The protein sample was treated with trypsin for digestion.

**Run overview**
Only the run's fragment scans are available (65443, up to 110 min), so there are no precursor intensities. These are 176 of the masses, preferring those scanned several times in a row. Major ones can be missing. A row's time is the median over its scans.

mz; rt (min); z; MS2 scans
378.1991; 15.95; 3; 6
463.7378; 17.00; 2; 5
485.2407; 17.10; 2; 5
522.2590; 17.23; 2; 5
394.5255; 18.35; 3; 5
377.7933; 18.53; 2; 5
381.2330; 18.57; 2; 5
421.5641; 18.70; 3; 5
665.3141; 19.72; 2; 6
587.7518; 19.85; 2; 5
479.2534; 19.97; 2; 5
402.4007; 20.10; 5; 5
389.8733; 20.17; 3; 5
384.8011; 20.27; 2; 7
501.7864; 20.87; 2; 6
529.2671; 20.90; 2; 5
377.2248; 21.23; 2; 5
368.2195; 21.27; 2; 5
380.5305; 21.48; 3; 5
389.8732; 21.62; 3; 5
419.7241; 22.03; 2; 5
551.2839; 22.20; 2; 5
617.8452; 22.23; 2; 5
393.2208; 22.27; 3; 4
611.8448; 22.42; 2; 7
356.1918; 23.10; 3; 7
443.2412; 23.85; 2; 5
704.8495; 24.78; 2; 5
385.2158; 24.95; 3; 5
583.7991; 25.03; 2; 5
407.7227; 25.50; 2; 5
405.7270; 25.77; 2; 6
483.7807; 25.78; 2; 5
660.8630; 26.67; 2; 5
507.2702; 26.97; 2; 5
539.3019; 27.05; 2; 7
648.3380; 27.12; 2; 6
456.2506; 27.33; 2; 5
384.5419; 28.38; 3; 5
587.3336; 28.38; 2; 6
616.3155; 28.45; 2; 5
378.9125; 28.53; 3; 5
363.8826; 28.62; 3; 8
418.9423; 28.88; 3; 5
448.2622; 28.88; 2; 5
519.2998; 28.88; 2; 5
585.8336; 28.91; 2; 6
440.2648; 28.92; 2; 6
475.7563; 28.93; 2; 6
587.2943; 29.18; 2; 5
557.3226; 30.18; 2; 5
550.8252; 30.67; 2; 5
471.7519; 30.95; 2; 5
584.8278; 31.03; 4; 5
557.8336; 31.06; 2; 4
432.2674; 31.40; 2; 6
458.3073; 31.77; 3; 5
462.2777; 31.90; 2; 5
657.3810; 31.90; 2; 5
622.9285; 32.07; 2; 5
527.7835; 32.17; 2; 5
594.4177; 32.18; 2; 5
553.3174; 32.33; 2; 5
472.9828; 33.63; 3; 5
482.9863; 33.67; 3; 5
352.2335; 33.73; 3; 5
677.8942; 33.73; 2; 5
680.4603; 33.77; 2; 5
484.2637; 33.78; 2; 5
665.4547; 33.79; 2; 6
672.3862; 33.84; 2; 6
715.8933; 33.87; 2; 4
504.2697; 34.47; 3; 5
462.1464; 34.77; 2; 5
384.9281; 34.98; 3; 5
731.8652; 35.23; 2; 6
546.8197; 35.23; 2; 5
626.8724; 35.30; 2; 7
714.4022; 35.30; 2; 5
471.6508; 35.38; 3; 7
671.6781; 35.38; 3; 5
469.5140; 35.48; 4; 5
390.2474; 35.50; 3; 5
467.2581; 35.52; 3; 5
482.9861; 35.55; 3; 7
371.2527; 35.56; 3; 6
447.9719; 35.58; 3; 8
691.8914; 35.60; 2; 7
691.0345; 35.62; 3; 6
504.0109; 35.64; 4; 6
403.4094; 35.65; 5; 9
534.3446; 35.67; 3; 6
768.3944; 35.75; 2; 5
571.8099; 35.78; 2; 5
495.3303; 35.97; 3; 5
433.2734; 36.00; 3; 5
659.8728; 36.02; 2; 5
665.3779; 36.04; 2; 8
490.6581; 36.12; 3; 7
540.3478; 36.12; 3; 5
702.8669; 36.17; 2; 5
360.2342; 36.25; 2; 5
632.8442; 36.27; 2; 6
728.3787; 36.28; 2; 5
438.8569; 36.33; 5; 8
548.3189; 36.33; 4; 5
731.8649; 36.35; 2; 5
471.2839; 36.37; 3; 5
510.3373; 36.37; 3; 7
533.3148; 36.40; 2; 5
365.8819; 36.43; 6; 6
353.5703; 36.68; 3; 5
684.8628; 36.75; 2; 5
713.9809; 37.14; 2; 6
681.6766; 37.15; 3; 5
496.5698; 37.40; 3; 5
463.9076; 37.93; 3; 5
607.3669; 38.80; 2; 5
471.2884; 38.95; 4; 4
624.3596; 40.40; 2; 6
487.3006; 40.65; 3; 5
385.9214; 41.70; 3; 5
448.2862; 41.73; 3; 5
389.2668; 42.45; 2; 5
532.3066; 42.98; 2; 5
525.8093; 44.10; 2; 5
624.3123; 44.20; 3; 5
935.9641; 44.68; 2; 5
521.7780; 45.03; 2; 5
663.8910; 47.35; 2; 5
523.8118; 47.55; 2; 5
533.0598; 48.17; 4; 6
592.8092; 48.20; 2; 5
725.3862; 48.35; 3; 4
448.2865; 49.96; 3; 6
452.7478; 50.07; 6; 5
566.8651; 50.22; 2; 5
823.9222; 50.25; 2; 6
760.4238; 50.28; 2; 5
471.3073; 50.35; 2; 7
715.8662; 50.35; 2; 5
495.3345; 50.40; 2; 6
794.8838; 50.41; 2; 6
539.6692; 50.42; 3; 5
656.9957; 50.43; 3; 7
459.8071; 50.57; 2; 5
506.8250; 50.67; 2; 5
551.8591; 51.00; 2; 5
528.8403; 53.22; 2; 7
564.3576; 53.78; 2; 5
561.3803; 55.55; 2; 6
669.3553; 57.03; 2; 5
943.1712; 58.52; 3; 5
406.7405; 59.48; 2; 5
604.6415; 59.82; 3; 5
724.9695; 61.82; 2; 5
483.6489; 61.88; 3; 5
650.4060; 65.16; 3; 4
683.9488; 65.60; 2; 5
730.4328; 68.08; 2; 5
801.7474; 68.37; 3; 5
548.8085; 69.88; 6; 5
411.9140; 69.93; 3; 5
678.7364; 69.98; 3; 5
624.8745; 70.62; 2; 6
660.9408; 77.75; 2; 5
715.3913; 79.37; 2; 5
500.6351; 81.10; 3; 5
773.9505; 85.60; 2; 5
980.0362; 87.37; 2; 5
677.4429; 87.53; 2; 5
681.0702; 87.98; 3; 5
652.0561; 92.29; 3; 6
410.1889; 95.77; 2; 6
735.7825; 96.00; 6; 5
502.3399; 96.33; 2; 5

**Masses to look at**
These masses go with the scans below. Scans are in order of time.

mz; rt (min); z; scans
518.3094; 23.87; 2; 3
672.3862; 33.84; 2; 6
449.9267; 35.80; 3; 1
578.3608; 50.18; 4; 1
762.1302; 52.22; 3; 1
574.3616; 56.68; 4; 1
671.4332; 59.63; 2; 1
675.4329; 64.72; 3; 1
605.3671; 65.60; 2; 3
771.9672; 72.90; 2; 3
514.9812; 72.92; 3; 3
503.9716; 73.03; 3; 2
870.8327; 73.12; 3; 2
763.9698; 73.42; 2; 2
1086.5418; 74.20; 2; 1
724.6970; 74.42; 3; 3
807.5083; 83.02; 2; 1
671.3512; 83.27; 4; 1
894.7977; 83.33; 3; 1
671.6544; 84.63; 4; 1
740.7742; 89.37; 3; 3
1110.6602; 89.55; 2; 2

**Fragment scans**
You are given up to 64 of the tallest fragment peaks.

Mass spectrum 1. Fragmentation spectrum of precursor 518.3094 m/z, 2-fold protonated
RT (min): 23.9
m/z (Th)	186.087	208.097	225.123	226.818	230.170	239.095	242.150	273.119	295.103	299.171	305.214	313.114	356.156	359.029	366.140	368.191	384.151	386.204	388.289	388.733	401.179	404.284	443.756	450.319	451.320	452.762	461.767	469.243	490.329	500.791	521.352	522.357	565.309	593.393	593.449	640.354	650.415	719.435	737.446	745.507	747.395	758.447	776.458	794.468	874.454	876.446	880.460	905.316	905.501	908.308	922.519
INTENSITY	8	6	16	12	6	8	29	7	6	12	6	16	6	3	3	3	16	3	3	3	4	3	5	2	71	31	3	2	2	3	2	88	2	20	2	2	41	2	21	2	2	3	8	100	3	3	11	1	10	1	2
Candidate: IQGSGAAK(tmtpro) (firm)
Annotation:
ion	m/z
internal-QG	186.087
b2-NH3	225.123
b2	242.150
internal-QGS	273.119
b3	299.171
tag ion	305.214
b4-H2O	368.191
b4	386.204
y6-H2O²⁺	388.733
y1	451.320
y7-H2O²⁺	452.762
y7²⁺	461.767
y2	522.357
y3	593.393
y4	650.415
y5-H2O	719.435
y5	737.446
y6-H2O	776.458
y6	794.468
y7-NH3	905.501
y7	922.519

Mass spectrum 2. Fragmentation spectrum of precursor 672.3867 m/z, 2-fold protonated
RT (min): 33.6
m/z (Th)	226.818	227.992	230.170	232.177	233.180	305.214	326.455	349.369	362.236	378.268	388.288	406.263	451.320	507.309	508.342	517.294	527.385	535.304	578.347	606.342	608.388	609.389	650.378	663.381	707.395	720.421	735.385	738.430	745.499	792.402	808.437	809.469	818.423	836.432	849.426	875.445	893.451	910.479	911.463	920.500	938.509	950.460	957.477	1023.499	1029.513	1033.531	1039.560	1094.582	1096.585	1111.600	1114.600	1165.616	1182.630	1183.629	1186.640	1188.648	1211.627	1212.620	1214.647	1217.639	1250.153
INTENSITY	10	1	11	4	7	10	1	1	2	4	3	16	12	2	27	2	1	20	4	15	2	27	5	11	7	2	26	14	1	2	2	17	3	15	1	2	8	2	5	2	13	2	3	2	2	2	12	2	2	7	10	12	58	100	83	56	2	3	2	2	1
Candidate: (tmtpro)-TEAETGK(tmtpro) (firm)
Annotation:
ion	m/z
tag ion	305.214
a1	378.268
b1	406.263
y1	451.320
a2	507.309
y2	508.342
b2-H2O	517.294
b2	535.304
a3	578.347
b3	606.342
y3	609.389
p-H2O²⁺	663.381
y4-H2O	720.421
b4	735.385
y4	738.430
a5	808.437
y5	809.469
b5-H2O	818.423
b5	836.432
b6-H2O	875.445
b6	893.451
y6-H2O	920.500
y6	938.509

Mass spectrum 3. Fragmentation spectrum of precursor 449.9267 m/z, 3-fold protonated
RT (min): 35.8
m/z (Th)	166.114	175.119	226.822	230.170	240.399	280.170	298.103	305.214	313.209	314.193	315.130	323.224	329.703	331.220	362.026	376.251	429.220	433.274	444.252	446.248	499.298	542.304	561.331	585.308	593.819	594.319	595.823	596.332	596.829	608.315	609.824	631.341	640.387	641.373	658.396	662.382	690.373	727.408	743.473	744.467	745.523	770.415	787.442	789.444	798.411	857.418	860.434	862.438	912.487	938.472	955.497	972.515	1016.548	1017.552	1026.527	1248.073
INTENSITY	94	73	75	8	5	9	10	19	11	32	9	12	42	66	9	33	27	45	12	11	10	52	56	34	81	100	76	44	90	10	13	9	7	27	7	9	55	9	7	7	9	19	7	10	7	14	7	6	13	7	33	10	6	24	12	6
Candidate: (tmtpro)-AGQEVLN(deam)RR (firm)
Annotation:
ion	m/z
y2²⁺	166.114
y1	175.119
y4²⁺	280.170
tag ion	305.214
y2-H2O	313.209
y2-NH3	314.193
internal-GQE	315.130
y5²⁺	329.703
y2	331.220
b1	376.251
y3-NH3	429.220
b2	433.274
p-NH3³⁺	444.252
y3	446.248
y4-NH3	542.304
b3	561.331
y5-NH3	641.373
y5	658.396
a4	662.382
b4	690.373
y6-NH3	770.415
y6	787.442
b5	789.444
y8-NH3	955.497
y8	972.515
b7	1017.552

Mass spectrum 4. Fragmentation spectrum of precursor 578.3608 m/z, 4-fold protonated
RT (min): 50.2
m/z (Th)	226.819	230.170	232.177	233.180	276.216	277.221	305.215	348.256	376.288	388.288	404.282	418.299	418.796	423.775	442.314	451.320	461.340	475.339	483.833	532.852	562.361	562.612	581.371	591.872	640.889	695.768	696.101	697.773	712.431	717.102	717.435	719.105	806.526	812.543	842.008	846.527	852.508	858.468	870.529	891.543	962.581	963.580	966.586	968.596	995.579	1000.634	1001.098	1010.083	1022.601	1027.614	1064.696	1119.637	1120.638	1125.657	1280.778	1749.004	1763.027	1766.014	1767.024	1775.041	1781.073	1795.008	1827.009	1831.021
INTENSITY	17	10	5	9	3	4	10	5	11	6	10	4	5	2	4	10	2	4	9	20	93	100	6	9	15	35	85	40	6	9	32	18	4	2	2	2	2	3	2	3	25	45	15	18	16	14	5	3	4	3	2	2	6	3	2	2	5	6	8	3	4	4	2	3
Candidate: (tmtpro)-VK(tmtpro)LDTDM(ox)K(tmtpro)K(tmtpro) (good)
Annotation:
ion	m/z
tag ion	305.215
a1	376.288
b1	404.282
b2²⁺	418.796
y2²⁺	442.314
y1	451.320
b3²⁺	475.339
b4²⁺	532.852
p-CH4SO⁴⁺	562.361
p-CH4SO⁴⁺ 13C	562.612
b6²⁺	640.889
b4	1064.696
b6	1280.778

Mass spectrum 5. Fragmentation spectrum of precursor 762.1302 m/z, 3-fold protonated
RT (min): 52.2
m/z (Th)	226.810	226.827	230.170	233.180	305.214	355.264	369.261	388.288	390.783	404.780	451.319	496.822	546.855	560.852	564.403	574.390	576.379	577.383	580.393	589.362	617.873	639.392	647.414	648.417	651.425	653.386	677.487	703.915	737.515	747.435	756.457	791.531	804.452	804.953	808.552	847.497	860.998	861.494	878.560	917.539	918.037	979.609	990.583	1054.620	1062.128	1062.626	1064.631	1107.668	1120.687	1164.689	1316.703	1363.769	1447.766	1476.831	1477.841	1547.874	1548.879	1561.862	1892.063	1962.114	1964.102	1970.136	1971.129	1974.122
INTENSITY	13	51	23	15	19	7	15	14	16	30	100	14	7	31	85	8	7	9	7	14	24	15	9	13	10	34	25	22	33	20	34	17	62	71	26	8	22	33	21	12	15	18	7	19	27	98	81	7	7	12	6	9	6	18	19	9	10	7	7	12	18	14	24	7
Candidate: (tmtpro)-K(tmtpro)APSQGGATSNILK(tmtpro) (firm)
Annotation:
ion	m/z
tag ion	305.214
b1²⁺	369.261
b2²⁺	404.780
y1	451.319
b4²⁺	496.822
b5²⁺	560.852
y2	564.403
b6²⁺	589.362
b7²⁺	617.873
b8²⁺	653.386
y3	677.487
b9²⁺	703.915
b1	737.515
b10²⁺	747.435
p-NH3³⁺	756.457
y4	791.531
b11²⁺	804.452
b11²⁺ 13C	804.953
b2	808.552
b12²⁺	860.998
b12²⁺ 13C	861.494
y5	878.560
b13²⁺	917.539
b13²⁺ 13C	918.037
y6	979.609
y8	1107.668
b5	1120.687
y9	1164.689
y12	1476.831
y12 13C	1477.841
y13	1547.874
y13 13C	1548.879

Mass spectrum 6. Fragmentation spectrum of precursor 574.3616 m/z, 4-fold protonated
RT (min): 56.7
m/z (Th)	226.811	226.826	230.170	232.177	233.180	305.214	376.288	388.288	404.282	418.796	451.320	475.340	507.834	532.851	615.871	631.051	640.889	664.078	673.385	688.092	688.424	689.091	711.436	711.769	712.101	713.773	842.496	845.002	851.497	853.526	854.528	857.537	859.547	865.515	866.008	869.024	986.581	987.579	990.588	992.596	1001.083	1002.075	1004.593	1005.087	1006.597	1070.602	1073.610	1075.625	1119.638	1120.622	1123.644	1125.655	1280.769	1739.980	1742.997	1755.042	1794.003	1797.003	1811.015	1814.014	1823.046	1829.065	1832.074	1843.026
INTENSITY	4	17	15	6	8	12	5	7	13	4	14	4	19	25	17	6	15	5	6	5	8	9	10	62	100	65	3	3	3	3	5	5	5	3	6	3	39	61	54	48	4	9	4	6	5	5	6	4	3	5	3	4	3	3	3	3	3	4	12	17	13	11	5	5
Against scan 4, the neutral mass is about 16.00 Da lighter. The peaks in common include scan 4's b1, b2²⁺, b3²⁺, b4²⁺, b6, b6²⁺ and y1.
Candidate: (tmtpro)-VK(tmtpro)LDTDMK(tmtpro)K(tmtpro) (firm)
Annotation:
ion	m/z
tag ion	305.214
a1	376.288
b1	404.282
b2²⁺	418.796
y1	451.320
b3²⁺	475.340
y3²⁺	507.834
b4²⁺	532.851
y5²⁺	615.871
y8³⁺	631.051
b6²⁺	640.889
y6²⁺	673.385
b6	1280.769

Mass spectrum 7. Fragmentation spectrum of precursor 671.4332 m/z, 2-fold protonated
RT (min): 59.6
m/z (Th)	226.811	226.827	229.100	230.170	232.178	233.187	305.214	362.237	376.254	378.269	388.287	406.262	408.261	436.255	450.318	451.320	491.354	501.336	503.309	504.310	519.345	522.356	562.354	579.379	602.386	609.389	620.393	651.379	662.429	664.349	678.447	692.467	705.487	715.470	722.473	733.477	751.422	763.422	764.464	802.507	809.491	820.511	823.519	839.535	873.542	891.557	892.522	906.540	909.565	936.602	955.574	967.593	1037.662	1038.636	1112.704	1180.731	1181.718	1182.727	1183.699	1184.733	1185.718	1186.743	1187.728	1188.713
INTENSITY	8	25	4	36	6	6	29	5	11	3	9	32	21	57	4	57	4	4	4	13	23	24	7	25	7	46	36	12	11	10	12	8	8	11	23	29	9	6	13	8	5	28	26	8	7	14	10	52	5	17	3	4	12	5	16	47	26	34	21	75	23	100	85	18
Candidate: (tmtpro)-TLTLSAK(tmtpro) (firm)
Annotation:
ion	m/z
tag ion	305.214
a1	378.269
b1	406.262
y1	451.320
a2	491.354
b2-H2O	501.336
b2	519.345
y2	522.356
b3-H2O	602.386
y3	609.389
b3	620.393
p-H2O²⁺	662.429
a4	705.487
b4-H2O	715.470
y4	722.473
b4	733.477
b5	820.511
y5	823.519
b6-H2O	873.542
y6	936.602

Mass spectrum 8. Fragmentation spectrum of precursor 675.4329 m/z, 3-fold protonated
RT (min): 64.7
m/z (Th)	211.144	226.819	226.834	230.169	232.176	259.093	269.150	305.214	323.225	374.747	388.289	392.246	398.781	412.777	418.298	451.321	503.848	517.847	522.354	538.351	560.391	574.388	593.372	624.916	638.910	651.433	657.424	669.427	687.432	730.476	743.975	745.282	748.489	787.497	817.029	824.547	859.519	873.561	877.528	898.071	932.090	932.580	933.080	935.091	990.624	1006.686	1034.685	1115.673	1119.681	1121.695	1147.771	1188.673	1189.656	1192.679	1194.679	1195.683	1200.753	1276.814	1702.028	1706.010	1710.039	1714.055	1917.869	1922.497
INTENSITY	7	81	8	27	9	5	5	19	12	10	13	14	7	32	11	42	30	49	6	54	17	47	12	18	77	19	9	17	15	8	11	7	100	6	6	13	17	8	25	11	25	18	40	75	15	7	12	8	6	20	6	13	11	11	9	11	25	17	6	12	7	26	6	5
Candidate: (tmtpro)-SK(tmtpro)PIIEPLSK(tmtpro) (firm)
Annotation:
ion	m/z
internal-PI	211.144
tag ion	305.214
y4²⁺	374.747
b1	392.246
b2²⁺	412.777
y1	451.321
b4²⁺	517.847
y2	538.351
b5²⁺	574.388
b6²⁺	638.910
y3	651.433
p-H2O³⁺	669.427
b7²⁺	687.432
y4-H2O	730.476
b8²⁺	743.975
y4	748.489
b9²⁺	787.497
y9²⁺	817.029
b2	824.547
y5-H2O	859.519
y5	877.528
y6	990.624
a4	1006.686
b4	1034.685
b5	1147.771
y8	1200.753
b6	1276.814

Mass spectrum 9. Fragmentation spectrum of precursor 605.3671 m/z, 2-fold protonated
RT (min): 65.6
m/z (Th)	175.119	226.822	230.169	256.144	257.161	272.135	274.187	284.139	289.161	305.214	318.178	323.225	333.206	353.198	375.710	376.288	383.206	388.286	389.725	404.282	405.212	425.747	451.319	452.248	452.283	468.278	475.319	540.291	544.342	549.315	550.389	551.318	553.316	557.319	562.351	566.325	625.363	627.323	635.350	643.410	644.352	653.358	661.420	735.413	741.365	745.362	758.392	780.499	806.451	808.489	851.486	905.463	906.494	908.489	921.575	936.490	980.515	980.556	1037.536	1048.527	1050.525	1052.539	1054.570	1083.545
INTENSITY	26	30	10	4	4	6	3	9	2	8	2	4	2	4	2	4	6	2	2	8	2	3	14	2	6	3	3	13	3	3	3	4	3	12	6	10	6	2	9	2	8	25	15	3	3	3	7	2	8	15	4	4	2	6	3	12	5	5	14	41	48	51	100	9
Candidate: (tmtpro)-VASVFINR (firm)
Annotation:
ion	m/z
y1	175.119
y2-NH3	272.135
y2	289.161
tag ion	305.214
a1	376.288
b1	404.282
b2	475.319
b3-H2O	544.342
y4	549.315
b3	562.351
b4-H2O	643.410
b4	661.420
y6	735.413
y7	806.451
b5	808.489
b6	921.575

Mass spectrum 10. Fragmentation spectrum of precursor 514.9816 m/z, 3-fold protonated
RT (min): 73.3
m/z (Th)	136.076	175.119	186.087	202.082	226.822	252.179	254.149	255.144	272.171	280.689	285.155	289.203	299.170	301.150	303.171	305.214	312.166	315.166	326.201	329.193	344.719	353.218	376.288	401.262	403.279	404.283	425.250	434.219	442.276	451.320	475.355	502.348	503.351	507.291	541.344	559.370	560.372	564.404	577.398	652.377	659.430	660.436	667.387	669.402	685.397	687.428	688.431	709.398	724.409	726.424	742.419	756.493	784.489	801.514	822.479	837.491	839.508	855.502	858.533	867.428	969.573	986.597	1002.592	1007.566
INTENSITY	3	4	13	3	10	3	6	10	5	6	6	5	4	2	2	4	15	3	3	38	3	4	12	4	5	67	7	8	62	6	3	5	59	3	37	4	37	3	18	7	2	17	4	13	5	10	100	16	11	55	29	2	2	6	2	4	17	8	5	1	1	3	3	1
Candidate: unassigned

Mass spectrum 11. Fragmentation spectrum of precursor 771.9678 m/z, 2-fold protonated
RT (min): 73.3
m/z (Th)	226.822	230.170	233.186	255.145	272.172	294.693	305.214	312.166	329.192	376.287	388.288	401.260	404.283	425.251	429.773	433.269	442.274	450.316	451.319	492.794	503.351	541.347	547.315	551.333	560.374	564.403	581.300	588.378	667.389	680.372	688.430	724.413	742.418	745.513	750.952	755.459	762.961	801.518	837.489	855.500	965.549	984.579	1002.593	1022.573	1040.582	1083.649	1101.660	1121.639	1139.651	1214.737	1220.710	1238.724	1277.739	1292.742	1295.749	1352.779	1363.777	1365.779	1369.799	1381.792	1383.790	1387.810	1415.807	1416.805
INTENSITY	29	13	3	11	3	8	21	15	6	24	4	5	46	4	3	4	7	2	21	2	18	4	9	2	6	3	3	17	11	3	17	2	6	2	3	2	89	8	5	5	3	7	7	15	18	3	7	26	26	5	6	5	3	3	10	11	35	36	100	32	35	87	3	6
Candidate: unidentified

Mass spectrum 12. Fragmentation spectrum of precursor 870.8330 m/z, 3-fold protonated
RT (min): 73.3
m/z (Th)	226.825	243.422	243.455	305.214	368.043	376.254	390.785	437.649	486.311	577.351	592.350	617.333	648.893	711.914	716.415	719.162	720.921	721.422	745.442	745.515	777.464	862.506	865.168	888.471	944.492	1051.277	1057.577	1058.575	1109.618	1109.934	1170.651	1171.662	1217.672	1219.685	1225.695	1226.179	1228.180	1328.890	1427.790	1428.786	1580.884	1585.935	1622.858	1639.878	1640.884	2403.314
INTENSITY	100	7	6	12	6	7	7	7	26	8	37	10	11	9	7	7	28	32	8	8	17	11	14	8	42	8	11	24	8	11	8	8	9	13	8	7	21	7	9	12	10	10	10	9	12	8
Candidate: not identified

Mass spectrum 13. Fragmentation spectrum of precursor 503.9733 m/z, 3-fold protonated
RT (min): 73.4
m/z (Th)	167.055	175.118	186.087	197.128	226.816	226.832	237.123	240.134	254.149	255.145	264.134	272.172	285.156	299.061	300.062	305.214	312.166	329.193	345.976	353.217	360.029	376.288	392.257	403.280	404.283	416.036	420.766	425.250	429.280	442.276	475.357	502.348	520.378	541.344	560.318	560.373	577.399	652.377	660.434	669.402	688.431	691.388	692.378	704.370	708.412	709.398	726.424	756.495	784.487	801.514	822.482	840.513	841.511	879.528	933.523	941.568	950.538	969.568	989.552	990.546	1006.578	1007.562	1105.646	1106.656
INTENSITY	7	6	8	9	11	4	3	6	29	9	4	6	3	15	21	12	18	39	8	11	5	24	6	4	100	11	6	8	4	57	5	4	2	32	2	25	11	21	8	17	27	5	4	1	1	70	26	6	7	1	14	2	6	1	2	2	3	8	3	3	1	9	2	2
Candidate: not identified

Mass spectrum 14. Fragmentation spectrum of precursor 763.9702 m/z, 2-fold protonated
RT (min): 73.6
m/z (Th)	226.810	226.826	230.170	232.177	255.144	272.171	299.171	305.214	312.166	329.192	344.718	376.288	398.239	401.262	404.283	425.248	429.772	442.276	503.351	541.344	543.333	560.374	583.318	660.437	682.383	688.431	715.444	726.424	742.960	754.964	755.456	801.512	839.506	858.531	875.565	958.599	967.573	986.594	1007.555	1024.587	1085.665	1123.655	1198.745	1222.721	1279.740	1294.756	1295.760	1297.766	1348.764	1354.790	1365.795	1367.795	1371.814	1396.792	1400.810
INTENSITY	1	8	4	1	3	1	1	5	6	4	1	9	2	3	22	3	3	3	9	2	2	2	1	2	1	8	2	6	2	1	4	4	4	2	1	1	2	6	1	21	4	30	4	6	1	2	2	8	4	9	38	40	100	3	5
Candidate: (tmtpro)-VVGQLGQVLGPR (firm)
Annotation:
ion	m/z
y2-NH3	255.144
y2	272.171
internal-GQL	299.171
tag ion	305.214
y3-NH3	312.166
y3	329.192
a1	376.288
internal-VGQL	398.239
b1	404.283
y4-NH3	425.248
y4	442.276
b2	503.351
y5	541.344
b3	560.374
a4	660.437
b4	688.431
y7	726.424
p-H2O²⁺	754.964
p-NH3²⁺	755.456
b5	801.512
y8	839.506
b6	858.531
a7	958.599
y9	967.573
b7	986.594
y10-NH3	1007.555
y10	1024.587
b8	1085.665
y11	1123.655
b9	1198.745

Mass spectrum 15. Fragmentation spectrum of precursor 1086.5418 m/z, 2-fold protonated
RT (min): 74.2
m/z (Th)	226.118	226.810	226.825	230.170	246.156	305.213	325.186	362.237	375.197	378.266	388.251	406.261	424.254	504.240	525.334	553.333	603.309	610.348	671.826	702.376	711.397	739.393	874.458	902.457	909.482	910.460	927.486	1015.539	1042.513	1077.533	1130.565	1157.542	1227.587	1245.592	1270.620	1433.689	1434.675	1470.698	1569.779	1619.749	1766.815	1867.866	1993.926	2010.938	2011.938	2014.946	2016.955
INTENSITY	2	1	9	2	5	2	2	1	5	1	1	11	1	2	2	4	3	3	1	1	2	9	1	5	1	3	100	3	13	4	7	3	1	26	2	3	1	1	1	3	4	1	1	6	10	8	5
Candidate: (tmtpro)-TFGEYLDDPQVVEEAR (firm)
Annotation:
ion	m/z
internal-PQ	226.118
y2	246.156
tag ion	305.213
internal-PQV	325.186
y3	375.197
a1	378.266
b1	406.261
internal-PQVV	424.254
y4	504.240
a2	525.334
b2	553.333
y5	603.309
b3	610.348
y6	702.376
a4	711.397
b4	739.393
a5	874.458
b5	902.457
y8-H2O	909.482
y8-NH3	910.460
y8	927.486
b6	1015.539
y9	1042.513
p-H2O²⁺	1077.533
b7	1130.565
y10	1157.542
b8-H2O	1227.587
b8	1245.592
y11	1270.620
y12	1433.689
b10	1470.698
b11	1569.779
y14	1619.749
y15	1766.815

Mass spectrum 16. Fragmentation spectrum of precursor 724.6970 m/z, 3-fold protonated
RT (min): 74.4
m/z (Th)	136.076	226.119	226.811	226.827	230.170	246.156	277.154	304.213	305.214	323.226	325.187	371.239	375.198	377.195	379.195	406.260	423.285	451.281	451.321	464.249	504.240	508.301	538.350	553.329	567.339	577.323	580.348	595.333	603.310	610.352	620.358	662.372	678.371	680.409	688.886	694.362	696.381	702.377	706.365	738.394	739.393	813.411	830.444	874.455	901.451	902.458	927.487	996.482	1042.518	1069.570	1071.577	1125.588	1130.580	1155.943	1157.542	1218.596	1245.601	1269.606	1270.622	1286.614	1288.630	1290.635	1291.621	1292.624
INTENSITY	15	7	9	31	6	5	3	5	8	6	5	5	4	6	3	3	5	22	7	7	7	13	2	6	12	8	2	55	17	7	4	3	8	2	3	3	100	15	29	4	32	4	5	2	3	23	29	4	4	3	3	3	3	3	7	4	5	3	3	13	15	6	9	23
Same neutral mass as scan 15, in a different charge state and at about the same time. The peaks in common include scan 15's y3, y4, y5, y6, y8, y9, y10 and y11.
Candidate: (tmtpro)-TFGEYLDDPQVVEEAR (firm)
Annotation:
ion	m/z
Y immonium	136.076
y2	246.156
tag ion	305.214
internal-PQV	325.187
y3	375.198
b1	406.260
y8²⁺	464.249
y4	504.240
b2	553.329
y5	603.310
b3	610.352
y6	702.377
b4	739.393
y7-NH3	813.411
y7	830.444
b5	902.458
y8	927.487
y9	1042.518
b7	1130.580
y10	1157.542
b8	1245.601
y11	1270.622

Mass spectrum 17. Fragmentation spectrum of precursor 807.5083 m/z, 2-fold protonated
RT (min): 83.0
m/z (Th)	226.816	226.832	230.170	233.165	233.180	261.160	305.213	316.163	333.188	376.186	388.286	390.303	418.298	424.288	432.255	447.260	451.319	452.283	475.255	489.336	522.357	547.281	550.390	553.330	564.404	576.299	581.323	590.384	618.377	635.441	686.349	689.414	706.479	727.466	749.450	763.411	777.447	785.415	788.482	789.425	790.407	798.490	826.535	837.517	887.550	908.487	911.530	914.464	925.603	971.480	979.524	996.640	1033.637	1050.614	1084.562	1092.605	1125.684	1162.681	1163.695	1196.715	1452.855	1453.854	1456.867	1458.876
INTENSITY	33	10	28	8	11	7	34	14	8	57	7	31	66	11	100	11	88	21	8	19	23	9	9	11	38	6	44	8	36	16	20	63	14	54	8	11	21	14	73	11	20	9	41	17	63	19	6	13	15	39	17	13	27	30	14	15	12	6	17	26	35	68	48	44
Candidate: (tmtpro)-IAEAVVYLK(tmtpro) (firm)
Annotation:
ion	m/z
tag ion	305.213
a1	390.303
b1	418.298
y1	451.319
b2	489.336
y2	564.404
a3	590.384
b3	618.377
b4	689.414
y3	727.466
b5	788.482
y4	826.535
b6	887.550
y5	925.603
y6	996.640
b7	1050.614
y7	1125.684
b8	1163.695
y8	1196.715

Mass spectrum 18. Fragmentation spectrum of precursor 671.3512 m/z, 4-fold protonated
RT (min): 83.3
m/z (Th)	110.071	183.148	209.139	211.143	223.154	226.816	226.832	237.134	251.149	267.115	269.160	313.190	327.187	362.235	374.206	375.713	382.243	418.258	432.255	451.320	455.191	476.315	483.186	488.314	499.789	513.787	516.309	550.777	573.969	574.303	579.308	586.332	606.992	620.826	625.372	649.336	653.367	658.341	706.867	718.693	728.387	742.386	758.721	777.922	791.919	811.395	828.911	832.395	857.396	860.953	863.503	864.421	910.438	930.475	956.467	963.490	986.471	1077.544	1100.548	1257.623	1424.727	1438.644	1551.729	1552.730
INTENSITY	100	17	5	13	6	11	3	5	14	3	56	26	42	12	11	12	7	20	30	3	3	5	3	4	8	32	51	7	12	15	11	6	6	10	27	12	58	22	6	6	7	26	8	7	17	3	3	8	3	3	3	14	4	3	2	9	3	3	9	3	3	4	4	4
Candidate: (tmtpro)-GPGHPLYMTGPAVHVYDGFIHL (firm)
Annotation:
ion	m/z
H immonium	110.071
internal-PL-CO	183.148
internal-VH-CO	209.139
internal-PL	211.143
internal-VH	237.134
y2-H2O	251.149
y2	269.160
b4²⁺	327.187
b1	362.235
internal-PLY	374.206
b5²⁺	375.713
y3	382.243
b6²⁺	432.255
internal-YDGF	483.186
a3	488.314
b7²⁺	513.787
b3	516.309
y9²⁺	550.777
b14³⁺	573.969
b14³⁺ 13C	574.303
b8²⁺	579.308
y5	586.332
b15³⁺	606.992
b9-H2O²⁺	620.826
a4	625.372
b10-H2O²⁺	649.336
b4	653.367
b10²⁺	658.341
b11²⁺	706.867
b18³⁺	718.693
b12²⁺	742.386
b13²⁺	791.919
y15²⁺	828.911
b6	863.503
y7	864.421
y16²⁺	910.438
y8	963.490
b18²⁺	1077.544
y9	1100.548
y13	1424.727

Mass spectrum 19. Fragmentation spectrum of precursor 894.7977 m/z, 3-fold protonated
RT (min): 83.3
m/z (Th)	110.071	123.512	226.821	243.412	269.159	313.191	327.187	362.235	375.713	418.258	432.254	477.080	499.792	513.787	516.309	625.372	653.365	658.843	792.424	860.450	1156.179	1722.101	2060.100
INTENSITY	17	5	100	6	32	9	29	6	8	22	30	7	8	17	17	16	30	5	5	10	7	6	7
The same neutral mass as scan 18, at another charge and at about the same time. The peaks in common include scan 18's b1, b3, b4, b4²⁺, b5²⁺, b6²⁺, b7²⁺ and y2.
Candidate: (tmtpro)-GPGHPLYMTGPAVHVYDGFIHL (good)
Annotation:
ion	m/z
H immonium	110.071
y2	269.159
b4²⁺	327.187
b1	362.235
b5²⁺	375.713
b6²⁺	432.254
b7²⁺	513.787
b3	516.309
a4	625.372
b4	653.365
b14²⁺	860.450

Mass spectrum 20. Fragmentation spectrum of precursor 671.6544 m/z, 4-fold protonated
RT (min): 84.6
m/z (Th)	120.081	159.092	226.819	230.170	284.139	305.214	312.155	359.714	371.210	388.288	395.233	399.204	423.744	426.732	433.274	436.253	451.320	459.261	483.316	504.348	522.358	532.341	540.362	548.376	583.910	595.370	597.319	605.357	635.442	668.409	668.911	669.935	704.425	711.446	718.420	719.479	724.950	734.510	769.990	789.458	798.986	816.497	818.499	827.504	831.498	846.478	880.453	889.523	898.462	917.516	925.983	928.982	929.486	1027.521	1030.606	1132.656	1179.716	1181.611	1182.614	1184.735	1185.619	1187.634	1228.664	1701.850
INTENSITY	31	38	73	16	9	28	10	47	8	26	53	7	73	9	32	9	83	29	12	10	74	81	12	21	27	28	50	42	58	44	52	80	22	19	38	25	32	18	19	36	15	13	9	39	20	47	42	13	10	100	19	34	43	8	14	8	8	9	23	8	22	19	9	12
Candidate: (tmtpro)-QVWAGAIDTVGDK(tmtpro)VLAK(tmtpro) (firm)
Annotation:
ion	m/z
W immonium	159.092
tag ion	305.214
b1	433.274
y1	451.320
a2	504.348
y2	522.358
b2	532.341
y5²⁺	583.910
internal-GDK(tmtpro)	605.357
y3	635.442
y7²⁺	669.935
internal-VGDK(tmtpro)	704.425
b3	718.420
y4	734.510
y9²⁺	769.990
b4	789.458
y10-H2O²⁺	818.499
y10²⁺	827.504
b5	846.478
a6	889.523
b6	917.516
b7	1030.606
b9-H2O	1228.664

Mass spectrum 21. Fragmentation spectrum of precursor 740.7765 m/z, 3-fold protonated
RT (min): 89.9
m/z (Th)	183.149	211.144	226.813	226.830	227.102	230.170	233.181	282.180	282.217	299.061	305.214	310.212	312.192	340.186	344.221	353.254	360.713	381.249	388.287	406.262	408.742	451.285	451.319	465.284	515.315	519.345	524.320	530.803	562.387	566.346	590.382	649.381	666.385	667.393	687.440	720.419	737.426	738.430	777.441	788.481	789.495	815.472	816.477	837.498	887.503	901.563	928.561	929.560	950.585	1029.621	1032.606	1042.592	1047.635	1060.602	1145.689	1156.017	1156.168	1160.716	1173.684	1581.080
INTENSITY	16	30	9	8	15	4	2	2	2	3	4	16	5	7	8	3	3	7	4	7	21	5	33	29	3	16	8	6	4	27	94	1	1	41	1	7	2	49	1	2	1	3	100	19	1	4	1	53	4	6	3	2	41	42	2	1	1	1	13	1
Candidate: (tmtpro)-TLAPEIMIPLVATDK(tmtpro) (firm)
Annotation:
ion	m/z
internal-IP-CO	183.149
internal-IP	211.144
internal-PE	227.102
internal-LAP	282.180
tag ion	305.214
internal-PLV	310.212
internal-PEI	340.186
y4-H2O²⁺	360.713
internal-PLVA	381.249
b1	406.262
y1	451.319
y7-H2O²⁺	515.315
b2	519.345
y7²⁺	524.320
a3	562.387
y2	566.346
b3	590.382
y3-H2O	649.381
y3	667.393
b4	687.440
y4-H2O	720.419
y4	738.430
a5	788.481
b5	816.477
y5	837.498
a6	901.563
b6	929.560
y6	950.585
y7-H2O	1029.621
a7	1032.606
b7-H2O	1042.592
y7	1047.635
b7	1060.602
a8	1145.689
y8	1160.716
b8	1173.684

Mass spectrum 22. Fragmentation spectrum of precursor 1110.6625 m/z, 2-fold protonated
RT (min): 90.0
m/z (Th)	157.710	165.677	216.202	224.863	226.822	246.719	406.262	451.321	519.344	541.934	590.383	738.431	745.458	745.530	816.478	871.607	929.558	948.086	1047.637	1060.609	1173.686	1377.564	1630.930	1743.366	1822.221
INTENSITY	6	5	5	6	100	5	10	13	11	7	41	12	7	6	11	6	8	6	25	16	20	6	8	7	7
Same neutral mass as scan 21, in a different charge state and at about the same time. The peaks in common include that scan's b3, b5, b6, b7, b8, y1, y4 and y7.
Candidate: (tmtpro)-TLAPEIMIPLVATDK(tmtpro) (firm)
Annotation:
ion	m/z
b1	406.262
y1	451.321
b2	519.344
b3	590.383
y4	738.431
b5	816.478
b6	929.558
y7	1047.637
b7	1060.609
b8	1173.686
y12	1630.930

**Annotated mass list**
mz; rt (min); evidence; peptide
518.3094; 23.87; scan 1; IQGSGAAK(tmtpro)
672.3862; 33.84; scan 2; (tmtpro)-TEAETGK(tmtpro)
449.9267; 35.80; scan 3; (tmtpro)-AGQEVLN(deam)RR
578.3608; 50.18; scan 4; (tmtpro)-VK(tmtpro)LDTDM(ox)K(tmtpro)K(tmtpro)
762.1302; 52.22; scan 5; (tmtpro)-K(tmtpro)APSQGGATSNILK(tmtpro)
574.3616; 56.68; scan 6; (tmtpro)-VK(tmtpro)LDTDMK(tmtpro)K(tmtpro)
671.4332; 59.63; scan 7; (tmtpro)-TLTLSAK(tmtpro)
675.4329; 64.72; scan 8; (tmtpro)-SK(tmtpro)PIIEPLSK(tmtpro)
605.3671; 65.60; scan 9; (tmtpro)-VASVFINR
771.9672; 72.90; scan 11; unknown
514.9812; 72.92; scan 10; unknown
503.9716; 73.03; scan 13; unknown
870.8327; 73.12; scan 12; unknown
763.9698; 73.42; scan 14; (tmtpro)-VVGQLGQVLGPR
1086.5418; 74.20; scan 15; (tmtpro)-TFGEYLDDPQVVEEAR
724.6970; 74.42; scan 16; (tmtpro)-TFGEYLDDPQVVEEAR
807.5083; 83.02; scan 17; (tmtpro)-IAEAVVYLK(tmtpro)
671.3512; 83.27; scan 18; (tmtpro)-GPGHPLYMTGPAVHVYDGFIHL
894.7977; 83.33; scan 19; (tmtpro)-GPGHPLYMTGPAVHVYDGFIHL
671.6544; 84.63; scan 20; (tmtpro)-QVWAGAIDTVGDK(tmtpro)VLAK(tmtpro)
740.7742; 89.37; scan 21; (tmtpro)-TLAPEIMIPLVATDK(tmtpro)
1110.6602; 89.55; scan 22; (tmtpro)-TLAPEIMIPLVATDK(tmtpro)